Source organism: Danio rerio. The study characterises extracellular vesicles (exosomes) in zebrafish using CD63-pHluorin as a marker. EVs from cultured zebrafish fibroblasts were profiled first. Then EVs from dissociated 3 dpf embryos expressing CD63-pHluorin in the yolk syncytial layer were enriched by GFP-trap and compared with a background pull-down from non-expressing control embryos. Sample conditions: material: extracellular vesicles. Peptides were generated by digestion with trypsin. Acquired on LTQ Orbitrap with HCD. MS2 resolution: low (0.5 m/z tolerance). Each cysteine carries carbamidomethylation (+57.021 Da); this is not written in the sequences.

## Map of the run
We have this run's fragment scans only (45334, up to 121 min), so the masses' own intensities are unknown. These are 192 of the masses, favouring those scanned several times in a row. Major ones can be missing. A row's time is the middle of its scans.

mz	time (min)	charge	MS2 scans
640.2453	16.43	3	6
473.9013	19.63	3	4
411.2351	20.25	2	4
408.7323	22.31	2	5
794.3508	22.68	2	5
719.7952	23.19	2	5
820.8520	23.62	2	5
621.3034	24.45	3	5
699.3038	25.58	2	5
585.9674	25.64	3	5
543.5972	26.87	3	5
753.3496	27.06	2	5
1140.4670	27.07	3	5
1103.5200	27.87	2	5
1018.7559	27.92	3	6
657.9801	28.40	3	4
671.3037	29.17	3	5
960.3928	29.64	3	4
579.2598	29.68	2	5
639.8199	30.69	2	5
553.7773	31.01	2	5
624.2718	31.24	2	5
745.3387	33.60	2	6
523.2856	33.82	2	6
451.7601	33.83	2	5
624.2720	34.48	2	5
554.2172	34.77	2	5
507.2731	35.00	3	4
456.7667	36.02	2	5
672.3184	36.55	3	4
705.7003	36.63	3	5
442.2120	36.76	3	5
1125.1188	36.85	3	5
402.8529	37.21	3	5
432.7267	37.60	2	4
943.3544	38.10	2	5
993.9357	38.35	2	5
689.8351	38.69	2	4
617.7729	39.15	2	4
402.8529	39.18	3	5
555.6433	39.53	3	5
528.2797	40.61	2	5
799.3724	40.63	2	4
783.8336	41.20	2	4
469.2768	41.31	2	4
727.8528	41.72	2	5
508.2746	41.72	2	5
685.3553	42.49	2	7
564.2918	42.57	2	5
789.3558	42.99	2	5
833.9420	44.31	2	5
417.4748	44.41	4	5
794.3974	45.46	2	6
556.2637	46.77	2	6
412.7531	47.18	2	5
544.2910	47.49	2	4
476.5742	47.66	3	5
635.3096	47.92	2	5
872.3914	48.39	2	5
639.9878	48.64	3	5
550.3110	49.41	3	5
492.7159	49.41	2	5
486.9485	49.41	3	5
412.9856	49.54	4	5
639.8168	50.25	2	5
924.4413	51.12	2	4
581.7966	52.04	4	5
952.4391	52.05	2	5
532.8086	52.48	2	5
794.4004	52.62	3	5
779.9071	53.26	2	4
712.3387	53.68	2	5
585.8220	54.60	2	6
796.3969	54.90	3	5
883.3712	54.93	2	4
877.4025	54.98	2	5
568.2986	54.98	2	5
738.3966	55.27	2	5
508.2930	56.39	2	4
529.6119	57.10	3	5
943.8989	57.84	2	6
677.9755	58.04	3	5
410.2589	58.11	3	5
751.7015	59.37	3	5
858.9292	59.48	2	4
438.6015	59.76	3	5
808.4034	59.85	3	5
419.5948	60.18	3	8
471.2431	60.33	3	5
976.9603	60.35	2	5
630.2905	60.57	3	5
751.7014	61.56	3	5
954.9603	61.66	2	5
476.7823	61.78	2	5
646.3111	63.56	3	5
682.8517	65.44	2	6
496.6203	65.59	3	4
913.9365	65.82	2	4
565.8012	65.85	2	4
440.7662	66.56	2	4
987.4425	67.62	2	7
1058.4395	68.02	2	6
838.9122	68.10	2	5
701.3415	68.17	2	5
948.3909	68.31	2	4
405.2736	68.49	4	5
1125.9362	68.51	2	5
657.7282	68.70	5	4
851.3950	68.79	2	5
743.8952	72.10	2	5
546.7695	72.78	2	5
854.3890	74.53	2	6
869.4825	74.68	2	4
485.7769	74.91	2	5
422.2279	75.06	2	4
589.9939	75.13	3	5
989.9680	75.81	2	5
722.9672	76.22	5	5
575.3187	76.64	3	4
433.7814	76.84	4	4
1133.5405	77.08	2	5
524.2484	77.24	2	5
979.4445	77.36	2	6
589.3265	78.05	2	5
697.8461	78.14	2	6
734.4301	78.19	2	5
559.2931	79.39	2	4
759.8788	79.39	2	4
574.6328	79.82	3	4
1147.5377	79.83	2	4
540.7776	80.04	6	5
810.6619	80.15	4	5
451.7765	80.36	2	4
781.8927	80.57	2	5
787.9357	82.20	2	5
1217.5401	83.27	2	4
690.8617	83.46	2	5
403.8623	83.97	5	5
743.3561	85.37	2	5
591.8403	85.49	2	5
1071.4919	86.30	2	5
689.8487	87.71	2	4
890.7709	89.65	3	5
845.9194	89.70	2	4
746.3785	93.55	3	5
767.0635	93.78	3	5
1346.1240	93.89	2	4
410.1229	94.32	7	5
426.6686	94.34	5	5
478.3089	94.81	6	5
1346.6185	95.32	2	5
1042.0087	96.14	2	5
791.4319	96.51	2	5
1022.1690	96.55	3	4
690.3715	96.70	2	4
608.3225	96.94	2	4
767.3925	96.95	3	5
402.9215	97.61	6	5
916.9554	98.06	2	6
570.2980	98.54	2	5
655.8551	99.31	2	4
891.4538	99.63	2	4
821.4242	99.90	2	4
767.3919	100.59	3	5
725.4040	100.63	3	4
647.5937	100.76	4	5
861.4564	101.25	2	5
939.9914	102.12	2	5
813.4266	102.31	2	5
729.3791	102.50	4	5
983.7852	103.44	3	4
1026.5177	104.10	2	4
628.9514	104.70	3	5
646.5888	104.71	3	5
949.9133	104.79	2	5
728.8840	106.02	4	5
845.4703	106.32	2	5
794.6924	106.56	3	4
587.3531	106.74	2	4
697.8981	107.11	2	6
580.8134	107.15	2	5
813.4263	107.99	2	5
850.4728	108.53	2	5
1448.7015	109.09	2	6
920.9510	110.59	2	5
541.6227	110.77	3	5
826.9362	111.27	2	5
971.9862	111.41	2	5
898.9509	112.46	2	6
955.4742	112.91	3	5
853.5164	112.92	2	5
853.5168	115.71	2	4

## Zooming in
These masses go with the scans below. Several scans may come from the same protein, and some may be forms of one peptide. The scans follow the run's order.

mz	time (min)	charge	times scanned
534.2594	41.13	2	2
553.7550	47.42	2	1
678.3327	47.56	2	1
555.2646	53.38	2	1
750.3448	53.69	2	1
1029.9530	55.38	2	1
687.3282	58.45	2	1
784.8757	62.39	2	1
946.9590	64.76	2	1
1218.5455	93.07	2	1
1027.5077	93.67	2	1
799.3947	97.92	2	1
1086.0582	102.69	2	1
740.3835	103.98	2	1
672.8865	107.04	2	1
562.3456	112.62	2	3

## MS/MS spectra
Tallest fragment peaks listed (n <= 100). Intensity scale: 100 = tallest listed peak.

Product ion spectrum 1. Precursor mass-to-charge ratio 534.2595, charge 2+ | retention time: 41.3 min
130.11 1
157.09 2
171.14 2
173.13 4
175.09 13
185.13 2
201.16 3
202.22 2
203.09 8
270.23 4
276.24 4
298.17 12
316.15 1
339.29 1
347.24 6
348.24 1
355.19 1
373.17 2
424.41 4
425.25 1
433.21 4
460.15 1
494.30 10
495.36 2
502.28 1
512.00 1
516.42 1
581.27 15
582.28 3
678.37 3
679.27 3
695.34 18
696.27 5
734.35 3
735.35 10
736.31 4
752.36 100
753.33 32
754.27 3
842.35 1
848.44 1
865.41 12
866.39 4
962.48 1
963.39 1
Assigned peaks: 276.24 y2+, 347.24 y3+, 494.30 y4+, 581.27 y5+, 695.34 y6+, 752.36 y7+, 865.41 y8+, 433.21 y8++, 203.09 b2+, 316.15 b3+, 373.17 b4+, 678.37 y6-NH3+, 734.35 y7-H2O+, 735.35 y7-NH3+, 424.41 y8-H2O++, 185.13 b2-H2O+, 298.17 b3-H2O+, 355.19 b4-H2O+, 175.09 y1+ or a2+, 495.36 y4+ iso1, 582.28 y5+ iso1, 696.27 y6+ iso1, 736.31 y7-NH3+ iso1, 753.33 y7+ iso1, 866.39 y8+ iso1
Hits:
1) DSIGNSFATR (confidence 99%)
From: Small ribosomal subunit protein eS4 (rps4x, Q642H9)

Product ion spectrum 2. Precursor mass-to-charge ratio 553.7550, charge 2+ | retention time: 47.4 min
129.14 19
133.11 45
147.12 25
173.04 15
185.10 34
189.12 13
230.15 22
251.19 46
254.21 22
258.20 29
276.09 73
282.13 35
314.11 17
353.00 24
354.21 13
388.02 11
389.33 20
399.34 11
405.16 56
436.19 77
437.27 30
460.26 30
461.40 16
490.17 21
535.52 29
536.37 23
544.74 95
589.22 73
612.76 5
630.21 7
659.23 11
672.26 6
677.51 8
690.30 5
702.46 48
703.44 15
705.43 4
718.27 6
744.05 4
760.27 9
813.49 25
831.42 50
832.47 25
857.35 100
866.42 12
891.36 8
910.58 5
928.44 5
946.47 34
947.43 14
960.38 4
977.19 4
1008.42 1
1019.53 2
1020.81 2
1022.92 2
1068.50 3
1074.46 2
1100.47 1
Assigned peaks: 147.12 y1+, 389.33 y3+, 460.26 y4+, 589.22 y5+, 702.46 y6+, 831.42 y7+, 946.47 y8+, 405.16 b3+, 718.27 b6+, 960.38 b8+, 129.14 y1-H2O+, 928.44 y8-H2O+, 630.21 b5-NH3+, 133.11 a1+, 490.17 a4+, 690.30 a6+, 258.20 y2-H2O+ or b2-H2O+, 276.09 b2+ or y2+, 813.49 y7-H2O+ or b7-H2O+, 544.74 prec-H2O++, 703.44 y6+ iso1, 832.47 y7+ iso1, 947.43 y8+ iso1
Hits:
1) CDEIEALEK (confidence 99%)
From: Integrin beta (itgb1b, Q3YAA0)

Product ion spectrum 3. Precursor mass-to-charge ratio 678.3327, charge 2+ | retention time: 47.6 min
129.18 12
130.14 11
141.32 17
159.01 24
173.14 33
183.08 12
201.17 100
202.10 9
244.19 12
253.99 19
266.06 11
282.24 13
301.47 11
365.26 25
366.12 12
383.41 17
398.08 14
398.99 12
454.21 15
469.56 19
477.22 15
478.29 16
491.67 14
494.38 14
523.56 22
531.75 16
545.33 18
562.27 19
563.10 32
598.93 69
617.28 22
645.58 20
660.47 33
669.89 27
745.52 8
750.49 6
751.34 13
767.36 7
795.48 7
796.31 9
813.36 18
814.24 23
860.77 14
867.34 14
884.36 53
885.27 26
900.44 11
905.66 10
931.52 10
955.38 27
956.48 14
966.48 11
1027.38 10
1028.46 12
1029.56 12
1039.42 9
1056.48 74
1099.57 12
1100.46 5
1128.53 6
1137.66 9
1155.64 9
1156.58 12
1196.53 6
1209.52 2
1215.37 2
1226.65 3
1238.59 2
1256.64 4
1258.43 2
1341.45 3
Assigned peaks: 813.36 y6+, 884.36 y7+, 955.38 y8+, 478.29 y8++, 1056.48 y9+, 1155.64 y10+, 1226.65 y11+, 201.17 b2+, 795.48 y6-H2O+, 796.31 y6-NH3+, 867.34 y7-NH3+, 1039.42 y9-NH3+, 183.08 b2-H2O+, 454.21 b5-H2O+, 767.36 b8-H2O+, 173.14 a2+, 885.27 y7+ iso1, 956.48 y8+ iso1
Hits:
1) EAVTAANQNYFK (confidence 99%)
From: UDP-galactose translocator isoform X1 (slc35a2, A0AB32TYL4)

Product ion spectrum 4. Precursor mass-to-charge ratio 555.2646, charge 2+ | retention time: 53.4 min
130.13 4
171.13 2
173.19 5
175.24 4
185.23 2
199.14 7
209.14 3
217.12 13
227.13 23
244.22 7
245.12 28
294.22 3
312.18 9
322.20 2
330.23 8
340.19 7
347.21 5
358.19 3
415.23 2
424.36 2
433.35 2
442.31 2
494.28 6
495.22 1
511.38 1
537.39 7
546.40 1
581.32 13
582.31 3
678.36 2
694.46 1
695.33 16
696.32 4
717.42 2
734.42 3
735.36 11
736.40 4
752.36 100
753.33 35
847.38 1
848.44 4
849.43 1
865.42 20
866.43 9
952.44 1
Compared with scan 1, the neutral mass is about 42.01 Da heavier. The peaks in common include that scan's y3+, y4+, y5+, y6+, y7+ and y8+. Moved by the same mass: that scan's b2+ to 245.12, b3+ to 358.19, b4+ to 415.23.
Assigned peaks: 175.24 y1+, 347.21 y3+, 494.28 y4+, 581.32 y5+, 695.33 y6+, 752.36 y7+, 865.42 y8+, 245.12 b2+, 358.19 b3+, 415.23 b4+, 734.42 y7-H2O+, 848.44 y8-NH3+, 424.36 y8-H2O++, 227.13 b2-H2O+, 340.19 b3-H2O+, 130.13 a1+, 217.12 a2+, 735.36 y7-NH3+ or a7+, 495.22 y4+ iso1, 582.31 y5+ iso1, 696.32 y6+ iso1, 753.33 y7+ iso1, 849.43 y8-NH3+ iso1, 866.43 y8+ iso1
Hits:
1) [Acetyl]-DSIGNSFATR (confidence 80%)
From: Small ribosomal subunit protein eS4 (rps4x, Q642H9), if the peptide is right

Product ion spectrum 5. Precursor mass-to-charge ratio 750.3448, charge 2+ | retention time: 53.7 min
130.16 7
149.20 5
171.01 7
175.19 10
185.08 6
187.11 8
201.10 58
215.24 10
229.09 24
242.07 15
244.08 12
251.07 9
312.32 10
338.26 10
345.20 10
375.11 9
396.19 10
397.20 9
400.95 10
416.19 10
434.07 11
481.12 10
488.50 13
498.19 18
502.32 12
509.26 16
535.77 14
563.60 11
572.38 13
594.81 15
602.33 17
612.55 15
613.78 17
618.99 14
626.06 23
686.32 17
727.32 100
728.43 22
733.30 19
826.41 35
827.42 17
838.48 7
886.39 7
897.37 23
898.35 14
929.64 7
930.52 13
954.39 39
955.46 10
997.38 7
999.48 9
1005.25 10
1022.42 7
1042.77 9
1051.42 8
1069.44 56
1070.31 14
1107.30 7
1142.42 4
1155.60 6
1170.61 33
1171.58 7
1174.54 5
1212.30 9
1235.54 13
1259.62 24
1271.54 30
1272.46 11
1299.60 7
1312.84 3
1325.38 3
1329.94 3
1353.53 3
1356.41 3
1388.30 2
Assigned peaks: nothing assigned
Hits: no reliable match

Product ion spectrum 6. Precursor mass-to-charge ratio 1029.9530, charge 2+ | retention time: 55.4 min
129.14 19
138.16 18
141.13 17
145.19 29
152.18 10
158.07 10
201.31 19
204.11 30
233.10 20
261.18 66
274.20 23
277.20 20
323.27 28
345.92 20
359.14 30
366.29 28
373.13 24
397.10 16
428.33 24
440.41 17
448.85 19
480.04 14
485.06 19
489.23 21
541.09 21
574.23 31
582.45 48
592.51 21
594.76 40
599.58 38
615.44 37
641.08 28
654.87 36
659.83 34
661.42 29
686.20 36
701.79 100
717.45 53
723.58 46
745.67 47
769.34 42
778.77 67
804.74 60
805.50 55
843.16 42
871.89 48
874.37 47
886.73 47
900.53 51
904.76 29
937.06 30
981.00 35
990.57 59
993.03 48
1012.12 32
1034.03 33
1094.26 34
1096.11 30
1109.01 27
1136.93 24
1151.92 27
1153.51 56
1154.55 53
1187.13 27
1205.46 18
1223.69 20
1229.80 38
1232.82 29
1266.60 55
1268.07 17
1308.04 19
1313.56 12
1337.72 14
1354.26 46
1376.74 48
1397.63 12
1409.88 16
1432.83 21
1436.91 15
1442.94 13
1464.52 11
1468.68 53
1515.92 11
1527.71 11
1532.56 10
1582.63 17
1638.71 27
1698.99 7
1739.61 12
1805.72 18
Assigned peaks: 261.18 y2+, 489.23 y4+, 1153.51 y10+, 1266.60 y11+, 1468.68 y13+, 1638.71 y15+, 233.10 b2+, 129.14 y1-H2O+
Hits:
1) MTSTGLDSLSCTNSDEVNK (confidence 90%)
From: Integrin alpha-6b precursor (itga6b, Q5BLF7)

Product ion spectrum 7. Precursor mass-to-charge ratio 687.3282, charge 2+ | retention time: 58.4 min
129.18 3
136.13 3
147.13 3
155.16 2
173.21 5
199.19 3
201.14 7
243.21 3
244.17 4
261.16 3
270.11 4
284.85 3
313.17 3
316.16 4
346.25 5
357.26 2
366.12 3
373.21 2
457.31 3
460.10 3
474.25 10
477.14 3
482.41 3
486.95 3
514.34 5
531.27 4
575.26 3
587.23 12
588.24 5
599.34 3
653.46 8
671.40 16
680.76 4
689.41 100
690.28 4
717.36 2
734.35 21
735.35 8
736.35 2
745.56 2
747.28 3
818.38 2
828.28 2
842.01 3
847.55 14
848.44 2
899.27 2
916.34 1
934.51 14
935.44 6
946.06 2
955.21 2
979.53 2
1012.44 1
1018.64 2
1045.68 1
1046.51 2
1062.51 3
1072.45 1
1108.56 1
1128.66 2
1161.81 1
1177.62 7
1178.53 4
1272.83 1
Assigned peaks: nothing assigned
Hits: no peptide assigned

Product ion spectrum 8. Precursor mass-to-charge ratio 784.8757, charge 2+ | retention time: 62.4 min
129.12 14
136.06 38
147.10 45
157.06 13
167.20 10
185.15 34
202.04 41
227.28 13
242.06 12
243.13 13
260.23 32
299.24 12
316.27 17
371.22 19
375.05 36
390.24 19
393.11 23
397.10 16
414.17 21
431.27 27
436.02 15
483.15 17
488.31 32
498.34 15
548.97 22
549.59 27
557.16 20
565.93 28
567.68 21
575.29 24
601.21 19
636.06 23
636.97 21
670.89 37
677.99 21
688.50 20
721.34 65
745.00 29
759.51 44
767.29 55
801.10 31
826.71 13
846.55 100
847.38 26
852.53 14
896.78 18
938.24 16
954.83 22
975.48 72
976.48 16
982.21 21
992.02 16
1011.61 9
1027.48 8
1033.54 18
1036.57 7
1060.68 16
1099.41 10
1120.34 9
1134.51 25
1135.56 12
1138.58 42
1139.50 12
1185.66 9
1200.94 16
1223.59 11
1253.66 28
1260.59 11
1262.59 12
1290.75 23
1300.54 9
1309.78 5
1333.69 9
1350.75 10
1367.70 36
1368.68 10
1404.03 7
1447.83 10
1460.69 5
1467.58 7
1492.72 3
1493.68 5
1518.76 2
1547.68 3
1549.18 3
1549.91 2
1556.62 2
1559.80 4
Assigned peaks: 147.10 y1+, 260.23 y2+, 488.31 y4+, 759.51 y7+, 846.55 y8+, 975.48 y9+, 1138.58 y10+, 1253.66 y11+, 1367.70 y12+, 202.04 b2+, 316.27 b3+, 431.27 b4+, 1309.78 b12+, 129.12 y1-H2O+, 185.15 b2-NH3+, 299.24 b3-NH3+, 414.17 b4-NH3+, 371.22 y3-H2O+ or y7-H2O++, 136.06 immonium Y, 847.38 y8+ iso1, 976.48 y9+ iso1, 1139.50 y10+ iso1, 1368.68 y12+ iso1
Hits:
1) SNNDYESTGIVELK (confidence 99%)
From: Integrin alpha-6b precursor (itga6b, Q5BLF7)

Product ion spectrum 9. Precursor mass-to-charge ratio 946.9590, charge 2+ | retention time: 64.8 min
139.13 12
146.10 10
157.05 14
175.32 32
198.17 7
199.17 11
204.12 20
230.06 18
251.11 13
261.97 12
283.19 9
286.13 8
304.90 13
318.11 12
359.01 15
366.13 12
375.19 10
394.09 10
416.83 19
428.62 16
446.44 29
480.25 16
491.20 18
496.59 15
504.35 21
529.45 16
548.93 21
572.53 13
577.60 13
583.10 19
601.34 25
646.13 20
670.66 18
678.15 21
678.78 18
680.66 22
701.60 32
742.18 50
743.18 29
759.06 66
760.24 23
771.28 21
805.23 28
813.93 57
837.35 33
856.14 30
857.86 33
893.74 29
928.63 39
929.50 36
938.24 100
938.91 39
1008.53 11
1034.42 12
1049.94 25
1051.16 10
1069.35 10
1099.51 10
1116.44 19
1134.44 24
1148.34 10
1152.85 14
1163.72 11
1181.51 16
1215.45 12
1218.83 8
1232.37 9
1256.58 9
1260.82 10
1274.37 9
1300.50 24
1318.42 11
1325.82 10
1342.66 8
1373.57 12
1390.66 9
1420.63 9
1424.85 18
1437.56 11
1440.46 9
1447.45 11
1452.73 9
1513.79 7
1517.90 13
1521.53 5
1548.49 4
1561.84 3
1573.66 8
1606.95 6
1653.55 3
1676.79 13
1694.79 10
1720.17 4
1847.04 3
Assigned peaks: 175.32 y1+, 261.97 y2+, 375.19 y3+, 446.44 y4+, 1694.79 y15+, 199.17 b1+, 491.20 b3+, 1134.44 b9+, 1099.51 y10-NH3+, 1256.58 y12-H2O+, 1513.79 y14-H2O+, 1676.79 y15-H2O+, 601.34 b4-H2O+, 1300.50 b11-H2O+, 1116.44 b9-H2O+ or y10+, 938.24 prec-H2O++, 938.91 prec-NH3++
Hits:
1) [Acetyl]-RYEQTGNQDLAEALSR (confidence 80%)
From: Dolichyl-diphosphooligosaccharide--protein glycosyltransferase 48 kDa subunit (ddost, Q6NYS8), if the peptide is right

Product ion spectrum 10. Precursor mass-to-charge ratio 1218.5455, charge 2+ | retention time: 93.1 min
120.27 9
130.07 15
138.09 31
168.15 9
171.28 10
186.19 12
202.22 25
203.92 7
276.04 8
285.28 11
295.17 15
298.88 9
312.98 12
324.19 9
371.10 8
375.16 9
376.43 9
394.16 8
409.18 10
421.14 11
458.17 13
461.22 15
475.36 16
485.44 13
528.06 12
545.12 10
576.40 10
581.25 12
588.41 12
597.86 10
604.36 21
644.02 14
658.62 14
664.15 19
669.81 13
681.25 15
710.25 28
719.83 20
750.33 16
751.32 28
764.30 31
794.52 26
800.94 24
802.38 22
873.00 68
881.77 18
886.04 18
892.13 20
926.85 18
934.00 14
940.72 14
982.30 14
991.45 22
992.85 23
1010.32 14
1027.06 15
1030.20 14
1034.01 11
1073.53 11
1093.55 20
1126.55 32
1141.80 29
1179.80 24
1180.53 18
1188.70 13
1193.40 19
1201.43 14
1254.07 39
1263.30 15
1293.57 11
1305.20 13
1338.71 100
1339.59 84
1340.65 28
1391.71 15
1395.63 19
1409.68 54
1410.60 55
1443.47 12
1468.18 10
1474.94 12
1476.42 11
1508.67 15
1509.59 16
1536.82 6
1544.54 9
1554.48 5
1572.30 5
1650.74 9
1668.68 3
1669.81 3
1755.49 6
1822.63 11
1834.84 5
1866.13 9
Assigned peaks: 375.16 y3+, 1126.55 y9+, 1338.71 y11+, 669.81 y11++, 1409.68 y12+, 1508.67 y13+, 295.17 b2+, 409.18 b3+, 681.25 b6+, 130.07 y1-NH3+, 1391.71 y12-H2O+, 1650.74 y14-H2O+, 664.15 b6-NH3+, 750.33 b7-H2O+, 1010.32 b9-NH3+, 1293.57 b12-NH3+, 1554.48 b14-H2O+, 751.32 y6+ or b7-NH3+, 1339.59 y11+ iso1, 1410.60 y12+ iso1, 1509.59 y13+ iso1
Hits:
1) FFNSGQSCVAPDYVLCTDEVK (confidence 99%)
From: Aldehyde dehydrogenase (aldh3b1, Q7ZU10)

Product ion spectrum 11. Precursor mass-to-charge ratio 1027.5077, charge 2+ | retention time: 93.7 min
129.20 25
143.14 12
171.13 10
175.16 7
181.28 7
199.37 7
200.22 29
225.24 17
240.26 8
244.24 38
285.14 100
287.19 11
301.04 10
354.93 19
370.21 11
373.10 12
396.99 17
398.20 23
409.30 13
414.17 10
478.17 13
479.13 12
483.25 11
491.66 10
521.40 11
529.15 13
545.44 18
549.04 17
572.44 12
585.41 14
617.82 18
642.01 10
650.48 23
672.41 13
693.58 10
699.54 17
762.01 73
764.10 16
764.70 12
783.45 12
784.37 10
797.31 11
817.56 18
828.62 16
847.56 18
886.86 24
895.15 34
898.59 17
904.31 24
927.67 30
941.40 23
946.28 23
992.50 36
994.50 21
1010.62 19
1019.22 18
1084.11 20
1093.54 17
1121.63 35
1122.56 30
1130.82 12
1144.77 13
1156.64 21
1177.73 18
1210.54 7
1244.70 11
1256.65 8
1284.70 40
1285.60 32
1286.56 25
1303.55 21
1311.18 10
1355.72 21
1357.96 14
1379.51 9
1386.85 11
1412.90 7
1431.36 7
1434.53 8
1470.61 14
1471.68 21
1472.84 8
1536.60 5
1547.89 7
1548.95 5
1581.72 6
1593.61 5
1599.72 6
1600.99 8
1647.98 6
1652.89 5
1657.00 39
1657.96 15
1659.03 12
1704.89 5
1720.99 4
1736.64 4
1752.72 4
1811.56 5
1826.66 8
Assigned peaks: 244.24 y2+, 478.17 y4+, 650.48 y6+, 992.50 y9+, 1121.63 y10+, 1284.70 y11+, 1355.72 y12+, 1470.61 y13+, 1599.72 y14+, 1657.00 y15+, 171.13 b2+, 285.14 b3+, 398.20 b4+, 699.54 b7+, 129.20 y1-H2O+, 1581.72 y14-H2O+, 1752.72 y16-NH3+, 143.14 a2+, 370.21 a4+, 1122.56 y10+ iso1, 1285.60 y11+ iso1, 1657.96 y15+ iso1
Hits:
1) AVNLGEDAYETQLTASFPK (confidence 99%)
From: Integrin alpha-6b precursor (itga6b, Q5BLF7)

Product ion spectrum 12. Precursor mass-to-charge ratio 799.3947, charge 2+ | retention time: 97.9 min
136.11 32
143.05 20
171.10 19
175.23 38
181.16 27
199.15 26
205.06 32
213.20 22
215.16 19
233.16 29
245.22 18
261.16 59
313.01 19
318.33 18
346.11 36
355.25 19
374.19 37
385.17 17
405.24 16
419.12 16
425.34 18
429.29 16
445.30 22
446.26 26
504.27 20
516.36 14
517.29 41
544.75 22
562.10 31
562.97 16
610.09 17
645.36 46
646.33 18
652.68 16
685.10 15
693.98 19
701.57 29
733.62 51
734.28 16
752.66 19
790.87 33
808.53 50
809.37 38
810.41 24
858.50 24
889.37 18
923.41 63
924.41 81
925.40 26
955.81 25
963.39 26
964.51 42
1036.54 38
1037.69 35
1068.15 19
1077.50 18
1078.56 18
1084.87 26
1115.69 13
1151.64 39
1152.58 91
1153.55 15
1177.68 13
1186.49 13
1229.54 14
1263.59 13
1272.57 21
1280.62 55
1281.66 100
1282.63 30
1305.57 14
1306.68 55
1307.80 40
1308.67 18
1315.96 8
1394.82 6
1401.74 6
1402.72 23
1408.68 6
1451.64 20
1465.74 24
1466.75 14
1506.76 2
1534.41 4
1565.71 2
Assigned peaks: 175.23 y1+, 446.26 y4+, 517.29 y5+, 645.36 y6+, 808.53 y7+, 923.41 y8+, 1036.54 y9+, 1151.64 y10+, 1280.62 y11+, 205.06 b2+, 562.10 b5+, 1152.58 b10+, 1263.59 y11-NH3+, 429.29 b4-H2O+ or y4-NH3+, 790.87 prec-H2O++, 136.11 immonium Y, 646.33 y6+ iso1, 1153.55 b10+ iso1
Hits:
1) FGIEDLDYQASLAR (confidence 99%)
From: Phosphatidylinositol 5-phosphate 4-kinase type-2 gamma (pip4k2c, Q6IQE1)

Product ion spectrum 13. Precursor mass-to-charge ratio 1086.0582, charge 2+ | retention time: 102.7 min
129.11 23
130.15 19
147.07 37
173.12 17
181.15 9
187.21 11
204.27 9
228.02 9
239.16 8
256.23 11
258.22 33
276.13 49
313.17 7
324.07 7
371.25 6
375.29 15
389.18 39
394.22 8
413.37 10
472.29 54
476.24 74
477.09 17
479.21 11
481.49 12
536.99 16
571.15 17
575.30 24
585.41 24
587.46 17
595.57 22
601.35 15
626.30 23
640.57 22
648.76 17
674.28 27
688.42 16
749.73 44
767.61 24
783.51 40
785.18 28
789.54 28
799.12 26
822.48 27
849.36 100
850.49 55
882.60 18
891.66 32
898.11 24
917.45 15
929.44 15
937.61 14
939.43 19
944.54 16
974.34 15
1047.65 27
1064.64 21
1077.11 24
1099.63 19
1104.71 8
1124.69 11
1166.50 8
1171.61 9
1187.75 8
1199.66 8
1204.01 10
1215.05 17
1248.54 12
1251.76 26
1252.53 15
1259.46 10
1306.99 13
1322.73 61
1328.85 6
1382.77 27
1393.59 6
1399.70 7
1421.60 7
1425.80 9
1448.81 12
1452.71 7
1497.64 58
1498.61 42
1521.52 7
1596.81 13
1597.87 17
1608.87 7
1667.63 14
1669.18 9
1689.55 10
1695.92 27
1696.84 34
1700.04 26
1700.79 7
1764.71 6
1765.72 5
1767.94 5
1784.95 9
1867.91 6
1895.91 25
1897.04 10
Assigned peaks: 147.07 y1+, 276.13 y2+, 389.18 y3+, 476.24 y4+, 575.30 y5+, 674.28 y6+, 789.54 y7+, 1124.69 y10+, 1322.73 y12+, 1700.04 y15+, 256.23 b2+, 472.29 b4+, 585.41 b5+, 849.36 b7+, 1047.65 b9+, 1104.71 b10+, 1251.76 b11+, 1382.77 b12+, 1497.64 b13+, 749.73 b13++, 1596.81 b14+, 799.12 b14++, 1695.92 b15+, 1895.91 b17+, 129.11 y1-H2O+, 258.22 y2-H2O+, 371.25 y3-H2O+, 239.16 b2-NH3+, 929.44 b8-NH3+, 1764.71 b16-H2O+, 228.02 a2+, 1867.91 a17+, 1077.11 prec-H2O++, 477.09 y4+ iso1, 850.49 b7+ iso1, 1498.61 b13+ iso1, 1696.84 b15+ iso1, 1765.72 b16-H2O+ iso1, 1897.04 b17+ iso1
Hits:
1) VRTDITYPTGFMDVVSIEK (confidence 99%)
From: Small ribosomal subunit protein eS4 (rps4x, Q642H9)

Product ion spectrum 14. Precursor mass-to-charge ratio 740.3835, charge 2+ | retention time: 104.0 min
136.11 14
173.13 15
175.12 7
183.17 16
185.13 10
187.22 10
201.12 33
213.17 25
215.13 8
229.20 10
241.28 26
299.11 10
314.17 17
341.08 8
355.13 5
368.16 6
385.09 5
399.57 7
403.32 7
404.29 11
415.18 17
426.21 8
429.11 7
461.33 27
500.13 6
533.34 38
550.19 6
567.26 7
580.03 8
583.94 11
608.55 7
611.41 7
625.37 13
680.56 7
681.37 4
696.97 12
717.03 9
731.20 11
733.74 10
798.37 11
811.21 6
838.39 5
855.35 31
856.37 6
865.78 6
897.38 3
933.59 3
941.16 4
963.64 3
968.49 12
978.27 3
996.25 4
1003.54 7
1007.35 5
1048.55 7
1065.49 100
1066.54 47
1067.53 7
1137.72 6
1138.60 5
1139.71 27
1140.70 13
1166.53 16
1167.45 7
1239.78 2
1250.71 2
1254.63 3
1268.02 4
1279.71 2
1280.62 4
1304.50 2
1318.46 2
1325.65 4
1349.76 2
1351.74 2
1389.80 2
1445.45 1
Assigned peaks: 175.12 y1+, 403.32 y3+, 550.19 y4+, 798.37 y6+, 399.57 y6++, 855.35 y7+, 968.49 y8+, 1065.49 y9+, 533.34 y9++, 1166.53 y10+, 583.94 y10++, 201.12 b2+, 314.17 b3+, 415.18 b4+, 625.37 b6+, 385.09 y3-H2O+, 838.39 y7-NH3+, 1048.55 y9-NH3+, 183.17 b2-H2O+, 173.13 a2+, 731.20 prec-H2O++, 856.37 y7+ iso1, 1066.54 y9+ iso1, 1167.45 y10+ iso1
Hits:
1) AELTPLGTFFNNR (confidence 99%)
From: Cell surface hyaluronidase (cemip2, A3KPQ7)

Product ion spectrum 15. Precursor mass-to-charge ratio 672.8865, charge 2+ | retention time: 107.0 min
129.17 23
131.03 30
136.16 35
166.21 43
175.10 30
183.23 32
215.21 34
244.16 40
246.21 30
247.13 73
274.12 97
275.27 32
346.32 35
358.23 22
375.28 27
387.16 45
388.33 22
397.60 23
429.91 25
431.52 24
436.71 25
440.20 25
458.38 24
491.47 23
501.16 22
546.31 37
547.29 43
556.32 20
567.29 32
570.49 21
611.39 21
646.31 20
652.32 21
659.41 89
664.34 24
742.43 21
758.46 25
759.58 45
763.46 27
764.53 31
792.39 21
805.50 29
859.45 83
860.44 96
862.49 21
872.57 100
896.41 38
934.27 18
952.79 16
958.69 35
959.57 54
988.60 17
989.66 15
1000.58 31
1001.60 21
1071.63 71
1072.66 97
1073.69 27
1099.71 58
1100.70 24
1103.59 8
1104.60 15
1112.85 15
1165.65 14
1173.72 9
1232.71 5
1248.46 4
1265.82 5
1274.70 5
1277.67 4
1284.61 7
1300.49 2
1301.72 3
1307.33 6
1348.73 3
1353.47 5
Assigned peaks: 175.10 y1+, 546.31 y5+, 659.41 y6+, 758.46 y7+, 859.45 y8+, 958.69 y9+, 1071.63 y10+, 274.12 b2+, 387.16 b3+, 1099.71 b10+, 458.38 a4+, 246.21 y2+ or a2+, 1100.70 b10+ iso1
Hits:
1) LCLVTVLVNSAR (confidence 99%)
From: Alpha-mannosidase 2x isoform X1 (man2a2, A0AC58IXE3)

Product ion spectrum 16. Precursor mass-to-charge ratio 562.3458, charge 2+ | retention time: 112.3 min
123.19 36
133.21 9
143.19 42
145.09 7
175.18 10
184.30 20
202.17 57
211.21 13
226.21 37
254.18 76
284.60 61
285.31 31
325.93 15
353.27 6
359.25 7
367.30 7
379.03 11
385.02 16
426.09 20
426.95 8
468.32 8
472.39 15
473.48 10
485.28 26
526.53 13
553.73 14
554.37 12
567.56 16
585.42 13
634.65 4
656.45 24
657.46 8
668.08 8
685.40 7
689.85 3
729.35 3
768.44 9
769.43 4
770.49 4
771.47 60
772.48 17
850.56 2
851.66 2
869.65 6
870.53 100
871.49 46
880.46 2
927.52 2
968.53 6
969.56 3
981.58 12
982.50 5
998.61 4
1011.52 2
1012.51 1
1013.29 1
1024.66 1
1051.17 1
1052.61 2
Assigned peaks: nothing assigned
Hits: unidentified

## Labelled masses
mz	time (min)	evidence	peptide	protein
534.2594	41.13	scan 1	DSIGNSFATR	rps4x
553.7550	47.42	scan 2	CDEIEALEK	itgb1b
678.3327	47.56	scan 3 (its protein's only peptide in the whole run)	EAVTAANQNYFK	slc35a2 (rests on one peptide)
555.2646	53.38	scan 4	[Acetyl]-DSIGNSFATR (uncertain)	rps4x, if the peptide is right
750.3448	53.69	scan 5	unknown	-
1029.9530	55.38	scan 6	MTSTGLDSLSCTNSDEVNK	itga6b
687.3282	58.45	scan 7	unknown	-
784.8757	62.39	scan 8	SNNDYESTGIVELK	itga6b
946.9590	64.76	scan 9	[Acetyl]-RYEQTGNQDLAEALSR (uncertain)	ddost, if the peptide is right
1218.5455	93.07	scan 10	FFNSGQSCVAPDYVLCTDEVK	aldh3b1
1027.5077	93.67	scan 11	AVNLGEDAYETQLTASFPK	itga6b
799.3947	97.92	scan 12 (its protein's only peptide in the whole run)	FGIEDLDYQASLAR	pip4k2c (rests on one peptide)
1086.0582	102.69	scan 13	VRTDITYPTGFMDVVSIEK	rps4x
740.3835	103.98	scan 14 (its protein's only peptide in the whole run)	AELTPLGTFFNNR	cemip2 (rests on one peptide)
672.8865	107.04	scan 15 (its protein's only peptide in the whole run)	LCLVTVLVNSAR	man2a2 (rests on one peptide)
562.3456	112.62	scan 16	unknown	-

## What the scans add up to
- Scans 1 and 13: 2 peptides of Small ribosomal subunit protein eS4 (rps4x, Q642H9). These scans cover residues 76-94 and 212-221 of its 263 residues. Scan 4 may belong here too.
- Scans 6, 8 and 11: 3 peptides of Integrin alpha-6b precursor (itga6b, Q5BLF7). These scans cover residues 546-559, 683-701 and 864-882 of its 1085 residues.